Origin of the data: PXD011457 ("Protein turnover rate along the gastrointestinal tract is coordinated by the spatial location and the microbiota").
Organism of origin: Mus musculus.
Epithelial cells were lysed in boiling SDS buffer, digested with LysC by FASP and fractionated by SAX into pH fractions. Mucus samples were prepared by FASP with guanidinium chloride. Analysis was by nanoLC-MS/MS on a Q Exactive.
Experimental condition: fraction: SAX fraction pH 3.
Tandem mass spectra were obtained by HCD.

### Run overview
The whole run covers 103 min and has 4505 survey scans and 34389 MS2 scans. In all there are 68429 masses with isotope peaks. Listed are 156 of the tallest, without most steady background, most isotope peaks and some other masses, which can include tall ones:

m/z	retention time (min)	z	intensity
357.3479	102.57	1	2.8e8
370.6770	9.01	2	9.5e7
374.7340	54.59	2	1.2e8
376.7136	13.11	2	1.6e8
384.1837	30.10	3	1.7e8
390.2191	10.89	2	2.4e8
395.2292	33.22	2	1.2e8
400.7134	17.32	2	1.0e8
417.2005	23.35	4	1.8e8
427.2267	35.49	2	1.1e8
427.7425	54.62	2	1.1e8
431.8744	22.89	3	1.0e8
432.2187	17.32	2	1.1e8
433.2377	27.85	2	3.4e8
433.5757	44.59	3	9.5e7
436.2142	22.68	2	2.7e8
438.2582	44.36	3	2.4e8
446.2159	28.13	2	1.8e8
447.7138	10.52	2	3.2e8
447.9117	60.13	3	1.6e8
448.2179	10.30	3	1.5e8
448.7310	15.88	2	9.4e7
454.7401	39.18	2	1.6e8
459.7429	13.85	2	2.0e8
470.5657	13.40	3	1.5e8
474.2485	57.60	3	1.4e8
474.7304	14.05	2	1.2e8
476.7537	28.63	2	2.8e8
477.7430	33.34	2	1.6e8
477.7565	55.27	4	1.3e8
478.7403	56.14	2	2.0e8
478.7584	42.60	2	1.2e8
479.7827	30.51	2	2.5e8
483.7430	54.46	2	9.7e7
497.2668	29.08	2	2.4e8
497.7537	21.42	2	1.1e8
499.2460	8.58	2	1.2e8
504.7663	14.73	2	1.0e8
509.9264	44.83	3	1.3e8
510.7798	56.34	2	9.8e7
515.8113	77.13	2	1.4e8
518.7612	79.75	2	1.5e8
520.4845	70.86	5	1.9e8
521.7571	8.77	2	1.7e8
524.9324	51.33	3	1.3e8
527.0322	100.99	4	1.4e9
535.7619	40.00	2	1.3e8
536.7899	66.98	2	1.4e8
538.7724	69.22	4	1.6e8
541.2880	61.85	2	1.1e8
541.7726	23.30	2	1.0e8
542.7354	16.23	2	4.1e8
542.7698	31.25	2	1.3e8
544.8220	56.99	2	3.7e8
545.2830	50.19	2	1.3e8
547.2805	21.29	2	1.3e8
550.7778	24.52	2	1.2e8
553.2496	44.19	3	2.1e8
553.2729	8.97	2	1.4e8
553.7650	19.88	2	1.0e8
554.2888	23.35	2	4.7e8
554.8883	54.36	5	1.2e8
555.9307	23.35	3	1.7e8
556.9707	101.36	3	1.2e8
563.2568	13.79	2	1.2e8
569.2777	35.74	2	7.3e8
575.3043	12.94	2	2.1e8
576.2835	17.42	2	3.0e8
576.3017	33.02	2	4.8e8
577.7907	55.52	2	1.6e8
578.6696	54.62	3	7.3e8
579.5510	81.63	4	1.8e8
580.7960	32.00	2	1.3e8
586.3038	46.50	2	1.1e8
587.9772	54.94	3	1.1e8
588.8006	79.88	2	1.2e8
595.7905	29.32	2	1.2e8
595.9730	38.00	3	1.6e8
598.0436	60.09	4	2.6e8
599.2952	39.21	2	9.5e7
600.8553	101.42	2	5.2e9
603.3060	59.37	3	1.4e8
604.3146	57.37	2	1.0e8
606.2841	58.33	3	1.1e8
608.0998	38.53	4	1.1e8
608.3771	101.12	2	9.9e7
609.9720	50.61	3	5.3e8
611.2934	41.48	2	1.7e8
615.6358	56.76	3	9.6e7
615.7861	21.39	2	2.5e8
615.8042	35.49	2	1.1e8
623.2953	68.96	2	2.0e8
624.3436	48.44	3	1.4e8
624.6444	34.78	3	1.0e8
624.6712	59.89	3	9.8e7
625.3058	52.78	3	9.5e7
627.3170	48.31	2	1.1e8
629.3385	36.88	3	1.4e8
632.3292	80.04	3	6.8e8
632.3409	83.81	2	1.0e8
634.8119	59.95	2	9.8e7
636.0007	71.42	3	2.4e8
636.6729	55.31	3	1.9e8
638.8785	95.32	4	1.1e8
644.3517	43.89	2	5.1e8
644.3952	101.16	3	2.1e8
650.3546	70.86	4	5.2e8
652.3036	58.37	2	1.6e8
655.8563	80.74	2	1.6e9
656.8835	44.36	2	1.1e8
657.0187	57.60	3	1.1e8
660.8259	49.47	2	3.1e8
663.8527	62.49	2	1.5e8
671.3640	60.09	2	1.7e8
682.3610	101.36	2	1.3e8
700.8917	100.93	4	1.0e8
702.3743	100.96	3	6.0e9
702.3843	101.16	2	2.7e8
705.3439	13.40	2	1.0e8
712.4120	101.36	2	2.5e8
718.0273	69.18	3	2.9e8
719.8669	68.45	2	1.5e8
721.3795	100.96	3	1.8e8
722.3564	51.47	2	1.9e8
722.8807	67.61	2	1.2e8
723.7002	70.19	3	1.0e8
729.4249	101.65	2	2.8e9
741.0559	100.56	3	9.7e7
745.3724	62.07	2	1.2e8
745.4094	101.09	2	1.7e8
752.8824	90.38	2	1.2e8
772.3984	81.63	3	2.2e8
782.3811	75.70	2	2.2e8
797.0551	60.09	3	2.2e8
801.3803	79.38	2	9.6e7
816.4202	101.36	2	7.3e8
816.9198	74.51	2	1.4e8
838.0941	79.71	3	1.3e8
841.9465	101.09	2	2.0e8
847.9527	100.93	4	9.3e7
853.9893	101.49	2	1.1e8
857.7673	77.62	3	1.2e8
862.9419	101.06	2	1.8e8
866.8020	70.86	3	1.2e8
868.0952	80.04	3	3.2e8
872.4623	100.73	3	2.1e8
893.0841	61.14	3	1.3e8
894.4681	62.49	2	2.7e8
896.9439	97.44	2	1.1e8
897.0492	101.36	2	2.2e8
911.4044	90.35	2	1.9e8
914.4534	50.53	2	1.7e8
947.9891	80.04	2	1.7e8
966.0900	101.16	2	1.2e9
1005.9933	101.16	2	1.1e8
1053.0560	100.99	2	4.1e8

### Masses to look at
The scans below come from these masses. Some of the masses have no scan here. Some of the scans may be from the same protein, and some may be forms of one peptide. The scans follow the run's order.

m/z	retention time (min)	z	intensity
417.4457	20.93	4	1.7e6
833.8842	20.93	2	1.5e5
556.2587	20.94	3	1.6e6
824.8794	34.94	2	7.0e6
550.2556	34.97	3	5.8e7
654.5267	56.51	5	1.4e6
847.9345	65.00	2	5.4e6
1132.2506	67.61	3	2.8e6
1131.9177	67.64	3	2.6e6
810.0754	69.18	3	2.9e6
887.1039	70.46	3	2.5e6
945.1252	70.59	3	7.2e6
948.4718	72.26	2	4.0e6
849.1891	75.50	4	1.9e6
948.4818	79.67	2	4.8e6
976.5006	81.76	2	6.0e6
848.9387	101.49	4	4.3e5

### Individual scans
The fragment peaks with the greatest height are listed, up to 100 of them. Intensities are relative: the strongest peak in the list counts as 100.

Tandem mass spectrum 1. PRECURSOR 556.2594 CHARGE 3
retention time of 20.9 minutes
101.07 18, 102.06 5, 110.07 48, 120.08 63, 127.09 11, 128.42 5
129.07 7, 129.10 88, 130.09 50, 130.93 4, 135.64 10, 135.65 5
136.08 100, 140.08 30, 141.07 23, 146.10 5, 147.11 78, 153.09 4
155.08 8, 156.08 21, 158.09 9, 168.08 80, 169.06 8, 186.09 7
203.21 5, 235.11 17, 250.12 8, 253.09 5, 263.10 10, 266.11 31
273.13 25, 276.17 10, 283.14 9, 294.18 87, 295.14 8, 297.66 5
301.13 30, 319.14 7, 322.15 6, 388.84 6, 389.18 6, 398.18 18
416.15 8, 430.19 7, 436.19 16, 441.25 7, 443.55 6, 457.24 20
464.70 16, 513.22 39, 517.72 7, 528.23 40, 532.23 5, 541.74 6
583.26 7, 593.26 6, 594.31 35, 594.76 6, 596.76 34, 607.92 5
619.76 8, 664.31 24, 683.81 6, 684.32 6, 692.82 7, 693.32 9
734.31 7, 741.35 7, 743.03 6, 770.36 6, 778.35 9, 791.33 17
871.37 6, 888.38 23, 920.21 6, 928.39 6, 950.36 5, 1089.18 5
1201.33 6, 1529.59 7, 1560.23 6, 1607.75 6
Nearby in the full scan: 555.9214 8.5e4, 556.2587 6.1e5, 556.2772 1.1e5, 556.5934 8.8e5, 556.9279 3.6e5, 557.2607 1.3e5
Match: QGPGPSRDYN(+0.98)HYFK
Probability: 0.95
Protein: Keratin, type I cytoskeletal 19 (Krt19, P19001) (or a close relative)
Fragment ions:
136.08 imm Y
129.10 y1-H2O
294.18 y2
168.08 b2-H2O
147.11 y1
120.08 imm F
130.09 y1-NH3
110.07 imm H
528.23 b10-H2O++
594.31 y4
596.76 b11-H2O++
266.11 b3-NH3
301.13 int. HY
273.13 int. HY-CO
664.31 y10++
457.24 y3
101.07 a1
127.09 int. GP-CO
276.17 y2-H2O
693.32 y11++ iso1
778.35 b8-NH3
158.09 a2
283.14 b3
169.06 b2-NH3
155.08 int. GP
416.15 int. YN(+0.98)H
741.35 y12++
186.09 b2
692.82 y11++
734.31 int. PSRDYN(+0.98)
684.32 y11-H2O++ iso1
322.15 b4-H2O
683.81 y11-H2O++
389.18 b8-H2O++
253.09 int. N(+0.98)H
297.66 y4++

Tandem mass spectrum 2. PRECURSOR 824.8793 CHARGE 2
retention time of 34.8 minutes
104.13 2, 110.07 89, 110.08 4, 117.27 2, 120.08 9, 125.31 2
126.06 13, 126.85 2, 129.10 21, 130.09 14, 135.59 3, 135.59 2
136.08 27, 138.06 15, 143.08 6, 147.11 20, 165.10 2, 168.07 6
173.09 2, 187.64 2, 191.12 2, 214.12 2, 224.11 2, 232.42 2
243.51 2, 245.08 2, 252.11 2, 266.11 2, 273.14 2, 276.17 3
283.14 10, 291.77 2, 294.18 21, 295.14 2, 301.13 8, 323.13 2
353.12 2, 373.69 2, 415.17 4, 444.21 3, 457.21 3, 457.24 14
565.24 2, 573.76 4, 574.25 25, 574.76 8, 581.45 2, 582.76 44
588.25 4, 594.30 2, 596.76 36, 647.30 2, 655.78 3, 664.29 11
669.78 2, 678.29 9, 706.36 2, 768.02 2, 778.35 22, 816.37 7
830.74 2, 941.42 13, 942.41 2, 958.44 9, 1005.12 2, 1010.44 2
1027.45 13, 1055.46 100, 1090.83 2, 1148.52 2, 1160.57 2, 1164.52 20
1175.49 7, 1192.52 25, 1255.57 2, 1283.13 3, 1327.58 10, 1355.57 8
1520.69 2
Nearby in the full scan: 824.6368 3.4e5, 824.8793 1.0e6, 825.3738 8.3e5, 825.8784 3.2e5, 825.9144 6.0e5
Compared with scan 1, the neutral mass is about 18.01 Da lighter. Shared peaks include that scan's y1, y2, y3 and y4.
Match: (-17.03)-QGPGPSRDYNHYFK
Probability: 0.99
Protein: Keratin, type I cytoskeletal 19 (Krt19, P19001) (or a close relative)
Fragment ions:
1055.46 b10
110.07 imm H
596.76 b11++
136.08 imm Y
1192.52 b11
778.35 b8
294.18 y2
129.10 y1-H2O
147.11 y1
1164.52 a11
457.24 y3
130.09 y1-NH3
1027.45 a10
941.42 b9
1327.58 a12
678.29 b12++
120.08 imm F
1355.57 b12
301.13 int. HY
816.37 prec-NH3++
1175.49 b11-NH3
415.17 int. YNH
588.25 b11-NH3++
276.17 y2-H2O
669.78 b12-NH3++
1520.69 y13-NH3
594.30 y4
295.14 a4
273.14 int. HY-CO
224.11 int. NH-CO
252.11 int. NH
323.13 b4
266.11 b3

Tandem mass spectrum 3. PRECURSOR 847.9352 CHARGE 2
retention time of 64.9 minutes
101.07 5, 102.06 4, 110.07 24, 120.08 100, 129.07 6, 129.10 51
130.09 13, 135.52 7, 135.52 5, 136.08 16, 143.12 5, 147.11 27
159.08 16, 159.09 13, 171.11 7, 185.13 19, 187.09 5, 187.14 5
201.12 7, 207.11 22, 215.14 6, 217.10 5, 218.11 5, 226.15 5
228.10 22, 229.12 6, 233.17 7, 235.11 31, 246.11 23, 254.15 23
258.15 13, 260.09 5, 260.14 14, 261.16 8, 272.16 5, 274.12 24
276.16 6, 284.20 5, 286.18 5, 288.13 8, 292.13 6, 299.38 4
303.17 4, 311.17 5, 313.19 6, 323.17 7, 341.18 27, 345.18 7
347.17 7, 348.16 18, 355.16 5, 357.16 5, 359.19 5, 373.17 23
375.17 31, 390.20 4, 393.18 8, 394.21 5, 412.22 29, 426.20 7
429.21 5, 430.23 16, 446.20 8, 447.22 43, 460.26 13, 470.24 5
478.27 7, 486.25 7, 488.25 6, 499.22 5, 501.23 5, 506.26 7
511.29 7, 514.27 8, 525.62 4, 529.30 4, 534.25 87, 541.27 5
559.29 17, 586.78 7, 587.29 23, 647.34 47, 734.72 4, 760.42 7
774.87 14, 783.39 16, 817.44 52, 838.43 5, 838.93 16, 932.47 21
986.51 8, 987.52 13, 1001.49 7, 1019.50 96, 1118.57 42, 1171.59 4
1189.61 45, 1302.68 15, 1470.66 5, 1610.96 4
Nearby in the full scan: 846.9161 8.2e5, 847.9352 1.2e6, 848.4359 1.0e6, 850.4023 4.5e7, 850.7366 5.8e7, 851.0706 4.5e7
Match: FSGTLAVSDGLLSGNEK
Probability: 0.99
Protein: Keratin, type I cytoskeletal 19 (Krt19, P19001) (or a close relative)
Fragment ions:
120.08 imm F
1019.50 y10
534.25 y5
817.44 y8
129.10 y1-H2O
647.34 y6
1189.61 y12
447.22 y4
1118.57 y11
375.17 b4-H2O
235.11 b2
147.11 y1
274.12 b3-H2O
246.11 int. SGT
373.17 y3-NH3
254.15 int. GTL-H2O
228.10 int. SGT-H2O
207.11 a2
932.47 y9
185.13 int. LA
559.29 b6-H2O
159.08 int. GT
838.93 prec-H2O++
1302.68 y13
258.15 y2-H2O
130.09 y1-NH3
393.18 b4
478.27 a5
201.12 int. LS
760.42 y7
171.11 int. AV
506.26 b5
1001.49 y10-H2O
276.16 y2
292.13 b3
488.25 b5-H2O
215.14 int. TL
217.10 b2-H2O
143.12 int. AV-CO
260.09 int. SDG
286.18 int. TLA
272.16 int. GTL
359.19 int. SGTL
187.14 int. TL-CO
429.21 y4-H2O
284.20 int. LAV
1171.59 y12-H2O
390.20 y3
102.06 imm E

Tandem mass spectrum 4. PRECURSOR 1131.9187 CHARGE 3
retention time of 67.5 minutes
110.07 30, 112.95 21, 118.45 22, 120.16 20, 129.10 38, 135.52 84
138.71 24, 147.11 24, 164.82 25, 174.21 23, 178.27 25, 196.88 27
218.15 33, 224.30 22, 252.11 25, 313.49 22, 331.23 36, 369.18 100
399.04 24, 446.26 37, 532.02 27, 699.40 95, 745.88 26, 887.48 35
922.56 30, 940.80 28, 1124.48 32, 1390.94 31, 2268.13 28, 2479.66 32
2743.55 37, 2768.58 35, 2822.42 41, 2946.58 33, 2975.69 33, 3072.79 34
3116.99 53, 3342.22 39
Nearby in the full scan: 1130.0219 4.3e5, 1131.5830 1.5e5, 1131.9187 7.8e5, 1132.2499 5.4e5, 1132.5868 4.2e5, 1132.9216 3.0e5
Match: KNHEEEITALRSQVGGQVSVEVDSTPGVDLAK as its M+1 isotope
Probability: 0.60
Other possibilities: another sequence or form - 0.40
Protein: Keratin, type I cytoskeletal 19 (Krt19, P19001) (or a close relative), if the peptide is right
Fragment ions:
369.18 int. PGVD
699.40 y7
129.10 y1-H2O
446.26 y4
331.23 y3
887.48 y9
218.15 y2
110.07 imm H
147.11 y1

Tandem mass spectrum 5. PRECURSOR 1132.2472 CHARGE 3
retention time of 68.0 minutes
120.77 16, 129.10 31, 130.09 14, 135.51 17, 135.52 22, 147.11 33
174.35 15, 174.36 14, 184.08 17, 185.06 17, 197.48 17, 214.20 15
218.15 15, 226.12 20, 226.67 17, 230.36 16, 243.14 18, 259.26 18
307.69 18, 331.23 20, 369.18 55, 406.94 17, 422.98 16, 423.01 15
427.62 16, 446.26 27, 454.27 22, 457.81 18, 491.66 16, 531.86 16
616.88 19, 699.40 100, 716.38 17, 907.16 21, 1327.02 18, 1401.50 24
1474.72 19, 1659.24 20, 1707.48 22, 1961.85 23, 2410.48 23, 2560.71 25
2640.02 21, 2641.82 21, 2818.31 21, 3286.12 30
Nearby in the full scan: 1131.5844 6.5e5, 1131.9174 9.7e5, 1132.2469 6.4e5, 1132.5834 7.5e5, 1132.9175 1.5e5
Match: KNHEEEITALRSQVGGQVSVEVDSTPGVDLAK as its M+2 isotope
Probability: 0.40
Other possibilities: KNHEEEITALRSQVGGQ(+0.98)VSVEVDSTPGVDLAK as its M+1 isotope - 0.10; KNHEEEITALRSQ(+0.98)VGGQVSVEVDSTPGVDLAK as its M+1 isotope - 0.05; another sequence or form - 0.45
Protein: Keratin, type I cytoskeletal 19 (Krt19, P19001) (or a close relative), if the peptide is right
Fragment ions (first sequence):
699.40 y7
369.18 int. PGVD
147.11 y1
129.10 y1-H2O
446.26 y4
226.12 b2-NH3
331.23 y3
243.14 b2
218.15 y2
130.09 y1-NH3

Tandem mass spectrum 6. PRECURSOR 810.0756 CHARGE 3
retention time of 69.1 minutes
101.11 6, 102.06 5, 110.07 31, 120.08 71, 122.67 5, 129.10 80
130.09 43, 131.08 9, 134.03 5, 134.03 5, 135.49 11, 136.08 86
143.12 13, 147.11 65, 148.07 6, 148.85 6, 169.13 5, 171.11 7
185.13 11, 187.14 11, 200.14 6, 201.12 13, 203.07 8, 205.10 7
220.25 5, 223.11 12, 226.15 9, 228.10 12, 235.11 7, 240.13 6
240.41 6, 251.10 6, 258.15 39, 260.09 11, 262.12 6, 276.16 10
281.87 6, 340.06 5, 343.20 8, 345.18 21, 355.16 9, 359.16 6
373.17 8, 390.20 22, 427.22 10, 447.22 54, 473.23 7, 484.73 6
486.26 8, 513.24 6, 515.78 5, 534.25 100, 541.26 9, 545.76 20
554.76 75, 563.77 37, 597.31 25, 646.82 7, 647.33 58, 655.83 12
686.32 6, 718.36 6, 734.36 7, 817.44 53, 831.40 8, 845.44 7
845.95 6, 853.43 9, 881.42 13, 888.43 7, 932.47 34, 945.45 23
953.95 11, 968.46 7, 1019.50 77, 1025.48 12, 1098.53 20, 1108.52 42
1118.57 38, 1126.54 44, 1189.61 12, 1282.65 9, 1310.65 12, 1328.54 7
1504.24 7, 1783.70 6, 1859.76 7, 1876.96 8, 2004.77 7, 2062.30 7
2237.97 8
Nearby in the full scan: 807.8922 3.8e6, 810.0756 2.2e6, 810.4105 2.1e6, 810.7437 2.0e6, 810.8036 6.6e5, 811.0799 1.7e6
Relative to scan 3, the neutral mass is about 733.35 Da heavier. Recurring here: that scan's y3, y4, y5, y8, y9, y10, y11 and y12. Moved by the same mass: that scan's b2 to 968.46 (b10 here), b3 to 1025.48 (b11 here), b4 to 1126.54 (b12 here).
Match: YGGVRGGSFSGTLAVSDGLLSGNEK
Probability: 0.99
Protein: Keratin, type I cytoskeletal 19 (Krt19, P19001) (or a close relative)
Fragment ions:
534.25 y5
136.08 imm Y
129.10 y1-H2O
1019.50 y10
554.76 b12-H2O++
120.08 imm F
147.11 y1
447.22 y4
817.44 y8
1126.54 b12
130.09 y1-NH3
1108.52 b12-H2O
258.15 y2-H2O
1118.57 y11
563.77 b12++
932.47 y9
390.20 y3
1098.53 a12
143.12 int. AV-CO
201.12 int. LS
881.42 b9
1189.61 y12
1310.65 b14
655.83 b14++
1025.48 b11
185.13 int. LA
260.09 int. SDG
276.16 y2
853.43 a9
1282.65 a14
373.17 y3-NH3
203.07 int. SD
343.20 int. GTLA
1876.96 b20-H2O
968.46 b10
171.11 int. AV
235.11 int. SF
734.36 b8
646.82 b14-H2O++
484.73 b10++
359.16 int. VSDG
101.11 imm K
513.24 b11++
102.06 imm E

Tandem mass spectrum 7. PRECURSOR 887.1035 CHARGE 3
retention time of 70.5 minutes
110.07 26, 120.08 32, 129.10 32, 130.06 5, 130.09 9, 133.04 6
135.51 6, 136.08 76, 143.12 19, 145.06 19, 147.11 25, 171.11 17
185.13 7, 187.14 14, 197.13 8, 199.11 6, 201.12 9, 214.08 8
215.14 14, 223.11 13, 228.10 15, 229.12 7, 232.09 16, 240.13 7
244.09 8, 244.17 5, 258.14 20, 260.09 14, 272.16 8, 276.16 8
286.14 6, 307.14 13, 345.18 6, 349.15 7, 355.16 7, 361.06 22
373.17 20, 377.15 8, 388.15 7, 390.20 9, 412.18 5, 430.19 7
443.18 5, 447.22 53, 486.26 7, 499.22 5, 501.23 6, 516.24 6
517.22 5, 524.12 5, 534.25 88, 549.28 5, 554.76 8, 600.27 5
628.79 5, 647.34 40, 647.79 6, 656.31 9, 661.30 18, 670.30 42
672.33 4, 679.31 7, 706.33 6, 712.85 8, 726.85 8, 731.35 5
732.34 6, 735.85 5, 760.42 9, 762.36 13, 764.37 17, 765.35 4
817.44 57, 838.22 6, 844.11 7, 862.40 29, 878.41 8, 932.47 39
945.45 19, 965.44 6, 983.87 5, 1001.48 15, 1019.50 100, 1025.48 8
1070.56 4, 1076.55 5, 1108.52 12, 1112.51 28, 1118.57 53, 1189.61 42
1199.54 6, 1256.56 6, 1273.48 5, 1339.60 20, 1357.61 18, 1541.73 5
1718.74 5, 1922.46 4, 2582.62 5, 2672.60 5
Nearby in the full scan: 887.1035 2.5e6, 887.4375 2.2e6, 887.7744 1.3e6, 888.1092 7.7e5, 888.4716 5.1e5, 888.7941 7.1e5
Relative to scan 6, this peptide measures about 231.08 Da heavier. Shared peaks include scan 6's y3, y4, y5, y8, y9, y10, y11 and y12. Shifted by that mass, divided by the ion's charge: that scan's b8 to 965.44 (b11 here), b9 to 1112.51 (b12 here), b10 to 1199.54 (b13 here), b10++ to 600.27 (b13++ here), b11 to 1256.56 (b14 here).
Match: SGSYGGVRGGSFSGTLAVSDGLLSGNEK
Probability: 0.99
Protein: Keratin, type I cytoskeletal 19 (Krt19, P19001) (or a close relative)
Fragment ions:
1019.50 y10
534.25 y5
136.08 imm Y
817.44 y8
1118.57 y11
447.22 y4
670.30 b15-H2O++
1189.61 y12
647.34 y6
932.47 y9
129.10 y1-H2O
120.08 imm F
1112.51 b12
147.11 y1
373.17 y3-NH3
258.14 y2-H2O
1339.60 b15-H2O
145.06 b2
143.12 int. AV-CO
1357.61 b15
764.37 b8
171.11 int. AV
232.09 b3
1001.48 y10-H2O
215.14 int. TL
260.09 int. SDG
187.14 int. TL-CO
762.36 b17-H2O++
390.20 y3
130.09 y1-NH3
760.42 y7
201.12 int. LS
272.16 int. GTL
878.41 b10
276.16 y2
377.15 b4-H2O
214.08 b3-H2O
726.85 b16-H2O++
244.09 int. NE
197.13 int. TL-H2O
430.19 y4-NH3
349.15 int. GGSF
388.15 int. SGNE
185.13 int. LA
679.31 b15++
1256.56 b14
286.14 int. DGL
1199.54 b13
516.24 y5-H2O
965.44 b11
628.79 b14++
735.85 b16++
1541.73 b17
517.22 y5-NH3
600.27 b13++

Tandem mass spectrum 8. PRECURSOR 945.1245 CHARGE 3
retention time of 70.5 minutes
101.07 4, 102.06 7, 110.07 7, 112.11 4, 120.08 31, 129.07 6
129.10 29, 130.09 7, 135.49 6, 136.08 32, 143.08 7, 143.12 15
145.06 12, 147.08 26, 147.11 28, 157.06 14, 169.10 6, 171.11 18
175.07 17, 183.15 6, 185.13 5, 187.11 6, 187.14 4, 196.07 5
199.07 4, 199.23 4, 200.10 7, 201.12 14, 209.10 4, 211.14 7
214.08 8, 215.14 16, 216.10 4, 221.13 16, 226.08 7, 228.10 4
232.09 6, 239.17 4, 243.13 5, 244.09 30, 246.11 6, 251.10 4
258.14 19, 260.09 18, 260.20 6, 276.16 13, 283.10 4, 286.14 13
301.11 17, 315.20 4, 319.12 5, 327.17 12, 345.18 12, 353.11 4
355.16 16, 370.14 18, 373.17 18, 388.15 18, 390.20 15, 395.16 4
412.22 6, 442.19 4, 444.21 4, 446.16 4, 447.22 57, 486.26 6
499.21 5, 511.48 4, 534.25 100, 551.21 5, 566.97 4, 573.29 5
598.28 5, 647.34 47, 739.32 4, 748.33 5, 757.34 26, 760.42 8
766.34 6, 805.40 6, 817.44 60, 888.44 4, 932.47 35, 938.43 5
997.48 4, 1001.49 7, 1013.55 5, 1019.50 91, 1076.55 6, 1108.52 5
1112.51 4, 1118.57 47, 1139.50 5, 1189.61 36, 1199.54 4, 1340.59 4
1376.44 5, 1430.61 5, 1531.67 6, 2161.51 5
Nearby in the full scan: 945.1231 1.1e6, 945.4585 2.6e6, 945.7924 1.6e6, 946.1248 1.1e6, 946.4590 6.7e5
Against scan 7, this peptide measures about 174.06 Da heavier. Recurring here: that scan's y5, y6, y7, y8, y9, y10, y11 and y12. Shifted by that mass, divided by the ion's charge: that scan's b2 to 319.12 (b4 here), b8 to 938.43 (b10 here), b11 to 1139.50 (b13 here), b15 to 1531.67 (b17 here), b15++ to 766.34 (b17++ here).
Match: SSSGSYGGVRGGSFSGTLAVSDGLLSGNEK
Probability: 0.99
Protein: Keratin, type I cytoskeletal 19 (Krt19, P19001) (or a close relative)
Fragment ions:
534.25 y5
1019.50 y10
817.44 y8
447.22 y4
647.34 y6
1118.57 y11
1189.61 y12
932.47 y9
136.08 imm Y
120.08 imm F
244.09 b3-H2O
129.10 y1-H2O
147.11 y1
147.08 a2
757.34 b17-H2O++
258.14 y2-H2O
388.15 b5-H2O
373.17 y3-NH3
260.09 int. SDG
171.11 int. AV
301.11 b4-H2O
175.07 b2
215.14 int. TL
143.12 int. AV-CO
390.20 y3
201.12 int. LS
157.06 b2-H2O
286.14 int. DGL
276.16 y2
145.06 int. SG
214.08 int. SSG-H2O
760.42 y7
130.09 y1-NH3
1001.49 y10-H2O
102.06 imm E
766.34 b17++
232.09 int. SSG
1531.67 b17
246.11 int. SGT
187.11 int. VS
169.10 int. VS-H2O
938.43 b10
319.12 b4
551.21 b6-H2O
1139.50 b13
185.13 int. LA
228.10 int. SGT-H2O
395.16 int. SGSY
187.14 int. TL-CO
251.10 int. SY

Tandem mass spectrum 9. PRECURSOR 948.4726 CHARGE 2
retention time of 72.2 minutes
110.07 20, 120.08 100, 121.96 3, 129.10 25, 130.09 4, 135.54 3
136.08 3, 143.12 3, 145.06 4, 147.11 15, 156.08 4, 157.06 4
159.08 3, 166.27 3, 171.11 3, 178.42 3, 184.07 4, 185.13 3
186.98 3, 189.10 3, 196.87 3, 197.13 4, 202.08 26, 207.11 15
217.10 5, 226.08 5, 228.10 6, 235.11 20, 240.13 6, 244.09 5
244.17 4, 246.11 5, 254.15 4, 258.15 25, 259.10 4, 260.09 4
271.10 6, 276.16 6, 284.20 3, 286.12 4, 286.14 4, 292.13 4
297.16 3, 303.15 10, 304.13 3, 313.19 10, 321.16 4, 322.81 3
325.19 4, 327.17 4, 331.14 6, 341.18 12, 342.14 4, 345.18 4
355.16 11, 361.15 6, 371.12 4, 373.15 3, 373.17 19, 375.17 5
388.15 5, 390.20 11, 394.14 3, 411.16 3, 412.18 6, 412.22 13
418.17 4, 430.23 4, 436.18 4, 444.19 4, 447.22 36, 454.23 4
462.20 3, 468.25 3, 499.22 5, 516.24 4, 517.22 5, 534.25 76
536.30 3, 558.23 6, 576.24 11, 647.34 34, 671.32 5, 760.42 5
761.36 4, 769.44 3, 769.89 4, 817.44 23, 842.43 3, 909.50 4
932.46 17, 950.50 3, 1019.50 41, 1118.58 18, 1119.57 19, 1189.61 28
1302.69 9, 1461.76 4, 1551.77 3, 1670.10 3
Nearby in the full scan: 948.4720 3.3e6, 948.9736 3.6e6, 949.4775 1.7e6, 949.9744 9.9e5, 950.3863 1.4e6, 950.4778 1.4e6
Against scan 3, the neutral mass is about 201.07 Da heavier. Recurring here: that scan's y6, y7, y8, y9, y10, y11, y12 and y13. Moved by the same mass: scan 3's b2 to 436.18 (b5 here).
Match: GGSFSGTLAVSDGLLSGNEK
Probability: 0.99
Protein: Keratin, type I cytoskeletal 19 (Krt19, P19001) (or a close relative)
Fragment ions:
120.08 imm F
534.25 y5
1019.50 y10
447.22 y4
647.34 y6
1189.61 y12
202.08 b3
129.10 y1-H2O
258.15 y2-H2O
817.44 y8
235.11 int. SF
1119.57 y11 iso1
373.17 y3-NH3
1118.58 y11
932.46 y9
207.11 int. SF-CO
147.11 y1
390.20 y3
576.24 b7-H2O
1302.69 y13
276.16 y2
331.14 b4-H2O
228.10 int. SGT-H2O
760.42 y7
246.11 int. SGT
226.08 int. NE-H2O
244.09 int. NE
217.10 int. SF-H2O
388.15 int. SGNE
517.22 y5-NH3
292.13 int. GSF
260.09 int. SDG
516.24 y5-H2O
259.10 int. SGN
130.09 y1-NH3
436.18 b5
286.14 int. DGL
418.17 b5-H2O
184.07 b3-H2O
145.06 int. GS
284.20 int. LAV
185.13 int. LA
159.08 int. GT
143.12 int. AV-CO
171.11 int. AV

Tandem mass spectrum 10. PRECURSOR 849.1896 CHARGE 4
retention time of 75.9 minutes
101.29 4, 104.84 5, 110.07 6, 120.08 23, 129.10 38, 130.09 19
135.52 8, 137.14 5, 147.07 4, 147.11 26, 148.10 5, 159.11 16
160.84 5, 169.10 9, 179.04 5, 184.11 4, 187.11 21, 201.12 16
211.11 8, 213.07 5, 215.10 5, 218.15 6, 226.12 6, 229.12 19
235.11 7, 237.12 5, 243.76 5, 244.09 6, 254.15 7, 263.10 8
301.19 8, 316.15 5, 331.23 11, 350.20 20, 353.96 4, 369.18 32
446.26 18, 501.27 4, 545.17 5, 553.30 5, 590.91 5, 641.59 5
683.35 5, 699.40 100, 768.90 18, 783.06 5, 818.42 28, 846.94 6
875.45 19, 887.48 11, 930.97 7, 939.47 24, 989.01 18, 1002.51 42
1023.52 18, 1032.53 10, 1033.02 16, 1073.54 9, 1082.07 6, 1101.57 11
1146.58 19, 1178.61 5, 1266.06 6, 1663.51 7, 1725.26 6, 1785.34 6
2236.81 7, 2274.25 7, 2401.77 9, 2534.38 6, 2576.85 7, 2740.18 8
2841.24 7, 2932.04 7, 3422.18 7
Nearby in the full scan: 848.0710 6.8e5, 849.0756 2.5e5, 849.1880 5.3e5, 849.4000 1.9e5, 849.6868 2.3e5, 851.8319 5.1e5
Match: KNHEEEITALRSQVGGQVSVEVDSTPGVDLAK as its M+1 isotope
Probability: 0.99
Protein: Keratin, type I cytoskeletal 19 (Krt19, P19001) (or a close relative)
Fragment ions:
699.40 y7
1002.51 y10
129.10 y1-H2O
369.18 int. PGVD
818.42 b14++
147.11 y1
939.47 b17++
187.11 int. VS
350.20 y7++
229.12 int. VE
1146.58 b21++
875.45 b16++
130.09 y1-NH3
1023.52 b19-H2O++
446.26 y4
768.90 b13++
989.01 b18++
159.11 int. VS-CO
1033.02 b19++ iso1
201.12 y2-NH3
887.48 y9
1101.57 y11
331.23 y3
1032.53 b19++
169.10 int. VS-H2O
1073.54 b20-NH3++
211.11 int. VE-H2O
254.15 int. PGV
930.97 b17-NH3++
110.07 imm H
846.94 b15++
218.15 y2
226.12 b2-NH3
1082.07 b20++
553.30 int. PGVDLA
316.15 int. SVE
215.10 int. VD

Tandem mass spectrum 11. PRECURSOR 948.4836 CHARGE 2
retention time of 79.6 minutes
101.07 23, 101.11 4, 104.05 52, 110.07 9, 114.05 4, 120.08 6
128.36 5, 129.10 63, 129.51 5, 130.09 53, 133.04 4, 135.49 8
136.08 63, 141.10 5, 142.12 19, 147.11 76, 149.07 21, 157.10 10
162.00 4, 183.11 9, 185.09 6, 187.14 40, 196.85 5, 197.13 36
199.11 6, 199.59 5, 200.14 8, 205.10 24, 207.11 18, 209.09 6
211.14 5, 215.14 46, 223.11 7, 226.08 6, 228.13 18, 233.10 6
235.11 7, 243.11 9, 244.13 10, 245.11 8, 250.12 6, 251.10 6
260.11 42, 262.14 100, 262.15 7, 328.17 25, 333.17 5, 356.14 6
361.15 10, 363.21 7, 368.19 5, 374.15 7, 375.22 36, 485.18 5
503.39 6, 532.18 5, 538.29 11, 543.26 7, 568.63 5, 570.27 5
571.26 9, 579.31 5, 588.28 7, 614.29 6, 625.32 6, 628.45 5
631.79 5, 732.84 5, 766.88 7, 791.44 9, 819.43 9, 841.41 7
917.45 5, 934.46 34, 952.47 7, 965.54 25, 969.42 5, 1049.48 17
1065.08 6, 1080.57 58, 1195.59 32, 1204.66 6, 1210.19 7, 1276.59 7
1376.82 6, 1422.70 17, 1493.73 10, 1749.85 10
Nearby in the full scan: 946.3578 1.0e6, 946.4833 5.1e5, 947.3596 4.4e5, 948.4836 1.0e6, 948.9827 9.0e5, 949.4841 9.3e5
Match: ITMQNLN(+0.98)DRLASYLDK
Probability: 0.70
Other possibilities: LTMQNLN(+0.98)DRLASYLDK - 0.30
Protein: Keratin, type I cytoskeletal 19 (Krt19, P19001) (or a close relative)
Fragment ions (first sequence):
262.14 y2
147.11 y1
136.08 imm Y
129.10 y1-H2O
1080.57 y9
130.09 y1-NH3
104.05 imm M
215.14 b2
260.11 int. MQ
187.14 a2
197.13 b2-H2O
375.22 y3
1195.59 y10
328.17 b3-H2O
965.54 y8
205.10 int. TM-CO
101.07 imm Q
228.13 int. NL
538.29 y4
244.13 y2-H2O
1749.85 b15
361.15 int. TMQ
243.11 int. QN
571.26 b5-NH3
200.14 int. NL-CO
245.11 y2-NH3
841.41 y14++
374.15 int. MQN
588.28 b5
766.88 y13-H2O++
223.11 int. SY-CO
251.10 int. SY
233.10 int. TM
625.32 y5
570.27 b5-H2O
101.11 imm K

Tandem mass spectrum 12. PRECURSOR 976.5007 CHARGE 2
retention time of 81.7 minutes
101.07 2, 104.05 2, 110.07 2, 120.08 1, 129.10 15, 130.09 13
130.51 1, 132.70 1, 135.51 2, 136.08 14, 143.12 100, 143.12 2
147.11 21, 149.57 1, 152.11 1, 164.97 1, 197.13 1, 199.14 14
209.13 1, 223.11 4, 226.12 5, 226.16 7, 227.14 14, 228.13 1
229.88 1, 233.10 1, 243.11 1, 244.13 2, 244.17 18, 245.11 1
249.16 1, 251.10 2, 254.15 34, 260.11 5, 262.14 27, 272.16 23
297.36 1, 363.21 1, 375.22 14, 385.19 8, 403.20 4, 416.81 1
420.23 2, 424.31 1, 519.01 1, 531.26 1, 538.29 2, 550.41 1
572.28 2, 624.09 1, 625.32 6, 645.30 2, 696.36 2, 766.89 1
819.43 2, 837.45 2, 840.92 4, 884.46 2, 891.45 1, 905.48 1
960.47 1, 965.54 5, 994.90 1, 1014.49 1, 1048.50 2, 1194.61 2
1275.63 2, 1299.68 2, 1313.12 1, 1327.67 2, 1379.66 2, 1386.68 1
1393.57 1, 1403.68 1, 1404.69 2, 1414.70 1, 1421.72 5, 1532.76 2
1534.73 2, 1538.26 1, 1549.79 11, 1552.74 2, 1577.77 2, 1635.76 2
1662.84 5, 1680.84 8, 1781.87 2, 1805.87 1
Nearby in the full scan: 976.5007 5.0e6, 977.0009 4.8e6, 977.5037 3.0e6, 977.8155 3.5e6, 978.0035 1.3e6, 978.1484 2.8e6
Match: (+57.02)-ITMQNLNDRLASYLDK
Probability: 0.60
Other possibilities: (+57.02)-LTMQNLNDRLASYLDK - 0.25
Protein: Keratin, type I cytoskeletal 19 (Krt19, P19001) (or a close relative)
Fragment ions (first sequence):
143.12 a1
254.15 b2-H2O
262.14 y2
272.16 b2
147.11 y1
244.17 a2
129.10 y1-H2O
136.08 imm Y
375.22 y3
130.09 y1-NH3
1549.79 y13
1680.84 y14
385.19 b3-H2O
625.32 y5
1662.84 y14-H2O
260.11 int. MQ
1421.72 y12
965.54 y8
223.11 int. SY-CO
840.92 y14++
403.20 b3
104.05 imm M
1194.61 y10
244.13 y2-H2O
1781.87 y15
1404.69 y12-NH3
1327.67 b11
538.29 y4
572.28 b9++
696.36 y6
1299.68 a11
251.10 int. SY
101.07 imm Q
1577.77 b13
1532.76 y13-NH3
645.30 b5
233.10 int. TM
1414.70 b12
891.45 y15++
228.13 int. NL
1805.87 b15
531.26 b4
766.89 y13-NH3++
245.11 y2-NH3
243.11 int. QN

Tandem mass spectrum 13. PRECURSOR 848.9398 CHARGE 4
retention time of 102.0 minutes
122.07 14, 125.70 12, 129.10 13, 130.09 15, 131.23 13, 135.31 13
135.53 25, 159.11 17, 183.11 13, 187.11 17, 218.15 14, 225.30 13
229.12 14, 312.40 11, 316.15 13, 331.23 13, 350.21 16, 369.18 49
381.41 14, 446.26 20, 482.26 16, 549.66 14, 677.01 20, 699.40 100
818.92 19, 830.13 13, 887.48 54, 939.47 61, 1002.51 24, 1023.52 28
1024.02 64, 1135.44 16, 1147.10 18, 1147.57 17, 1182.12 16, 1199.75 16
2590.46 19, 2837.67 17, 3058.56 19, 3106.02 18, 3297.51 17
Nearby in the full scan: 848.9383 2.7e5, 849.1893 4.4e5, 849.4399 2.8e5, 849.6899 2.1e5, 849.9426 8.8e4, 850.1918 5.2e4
Match: KNHEEEITALRSQVGGQVSVEVDSTPGVDLAK
Probability: 0.60
Other possibilities: another sequence or form - 0.40
Protein: Keratin, type I cytoskeletal 19 (Krt19, P19001) (or a close relative), if the peptide is right
Fragment ions:
699.40 y7
1024.02 b19-NH3++
939.47 b17++
887.48 y9
369.18 int. PGVD
1023.52 b19-H2O++
1002.51 y10
446.26 y4
159.11 int. VS-CO
187.11 int. VS
1147.57 b10-H2O
482.26 int. PGVDL
350.21 y7++
130.09 y1-NH3
229.12 int. VE
218.15 y2
316.15 int. SVE
129.10 y1-H2O
331.23 y3

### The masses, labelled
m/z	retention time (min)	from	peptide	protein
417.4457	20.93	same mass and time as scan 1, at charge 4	QGPGPSRDYN(+0.98)HYFK	Krt19 (or a close relative)
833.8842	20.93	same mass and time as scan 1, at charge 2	QGPGPSRDYN(+0.98)HYFK	Krt19 (or a close relative)
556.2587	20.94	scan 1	QGPGPSRDYN(+0.98)HYFK	Krt19 (or a close relative)
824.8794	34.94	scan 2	(-17.03)-QGPGPSRDYNHYFK	Krt19 (or a close relative)
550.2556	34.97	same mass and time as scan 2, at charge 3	(-17.03)-QGPGPSRDYNHYFK	Krt19 (or a close relative)
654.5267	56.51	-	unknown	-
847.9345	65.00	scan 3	FSGTLAVSDGLLSGNEK	Krt19 (or a close relative)
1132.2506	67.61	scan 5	KNHEEEITALRSQVGGQVSVEVDSTPGVDLAK as its M+2 isotope (only a guess)	Krt19 (or a close relative), if the peptide is right
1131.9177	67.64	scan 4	KNHEEEITALRSQVGGQVSVEVDSTPGVDLAK as its M+1 isotope (uncertain)	Krt19 (or a close relative), if the peptide is right
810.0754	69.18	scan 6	YGGVRGGSFSGTLAVSDGLLSGNEK	Krt19 (or a close relative)
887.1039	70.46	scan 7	SGSYGGVRGGSFSGTLAVSDGLLSGNEK	Krt19 (or a close relative)
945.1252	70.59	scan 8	SSSGSYGGVRGGSFSGTLAVSDGLLSGNEK	Krt19 (or a close relative)
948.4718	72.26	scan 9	GGSFSGTLAVSDGLLSGNEK	Krt19 (or a close relative)
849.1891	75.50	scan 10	KNHEEEITALRSQVGGQVSVEVDSTPGVDLAK as its M+1 isotope	Krt19 (or a close relative)
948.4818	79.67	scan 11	ITMQNLN(+0.98)DRLASYLDK (I or L uncertain)	Krt19 (or a close relative)
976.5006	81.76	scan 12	(+57.02)-ITMQNLNDRLASYLDK (I or L uncertain)	Krt19 (or a close relative)
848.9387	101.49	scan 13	KNHEEEITALRSQVGGQVSVEVDSTPGVDLAK (uncertain)	Krt19 (or a close relative), if the peptide is right

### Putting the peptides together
- Scans 1, 2, 3, 6, 7, 8, 9, 10, 11 and 12: 8 peptides of Keratin, type I cytoskeletal 19 (Krt19, P19001). These scans cover residues 55-100, 122-135 and 219-250 of its 403 residues. 1 of the peptides could also come from a close relative. Scans 4, 5 and 13 may belong here too.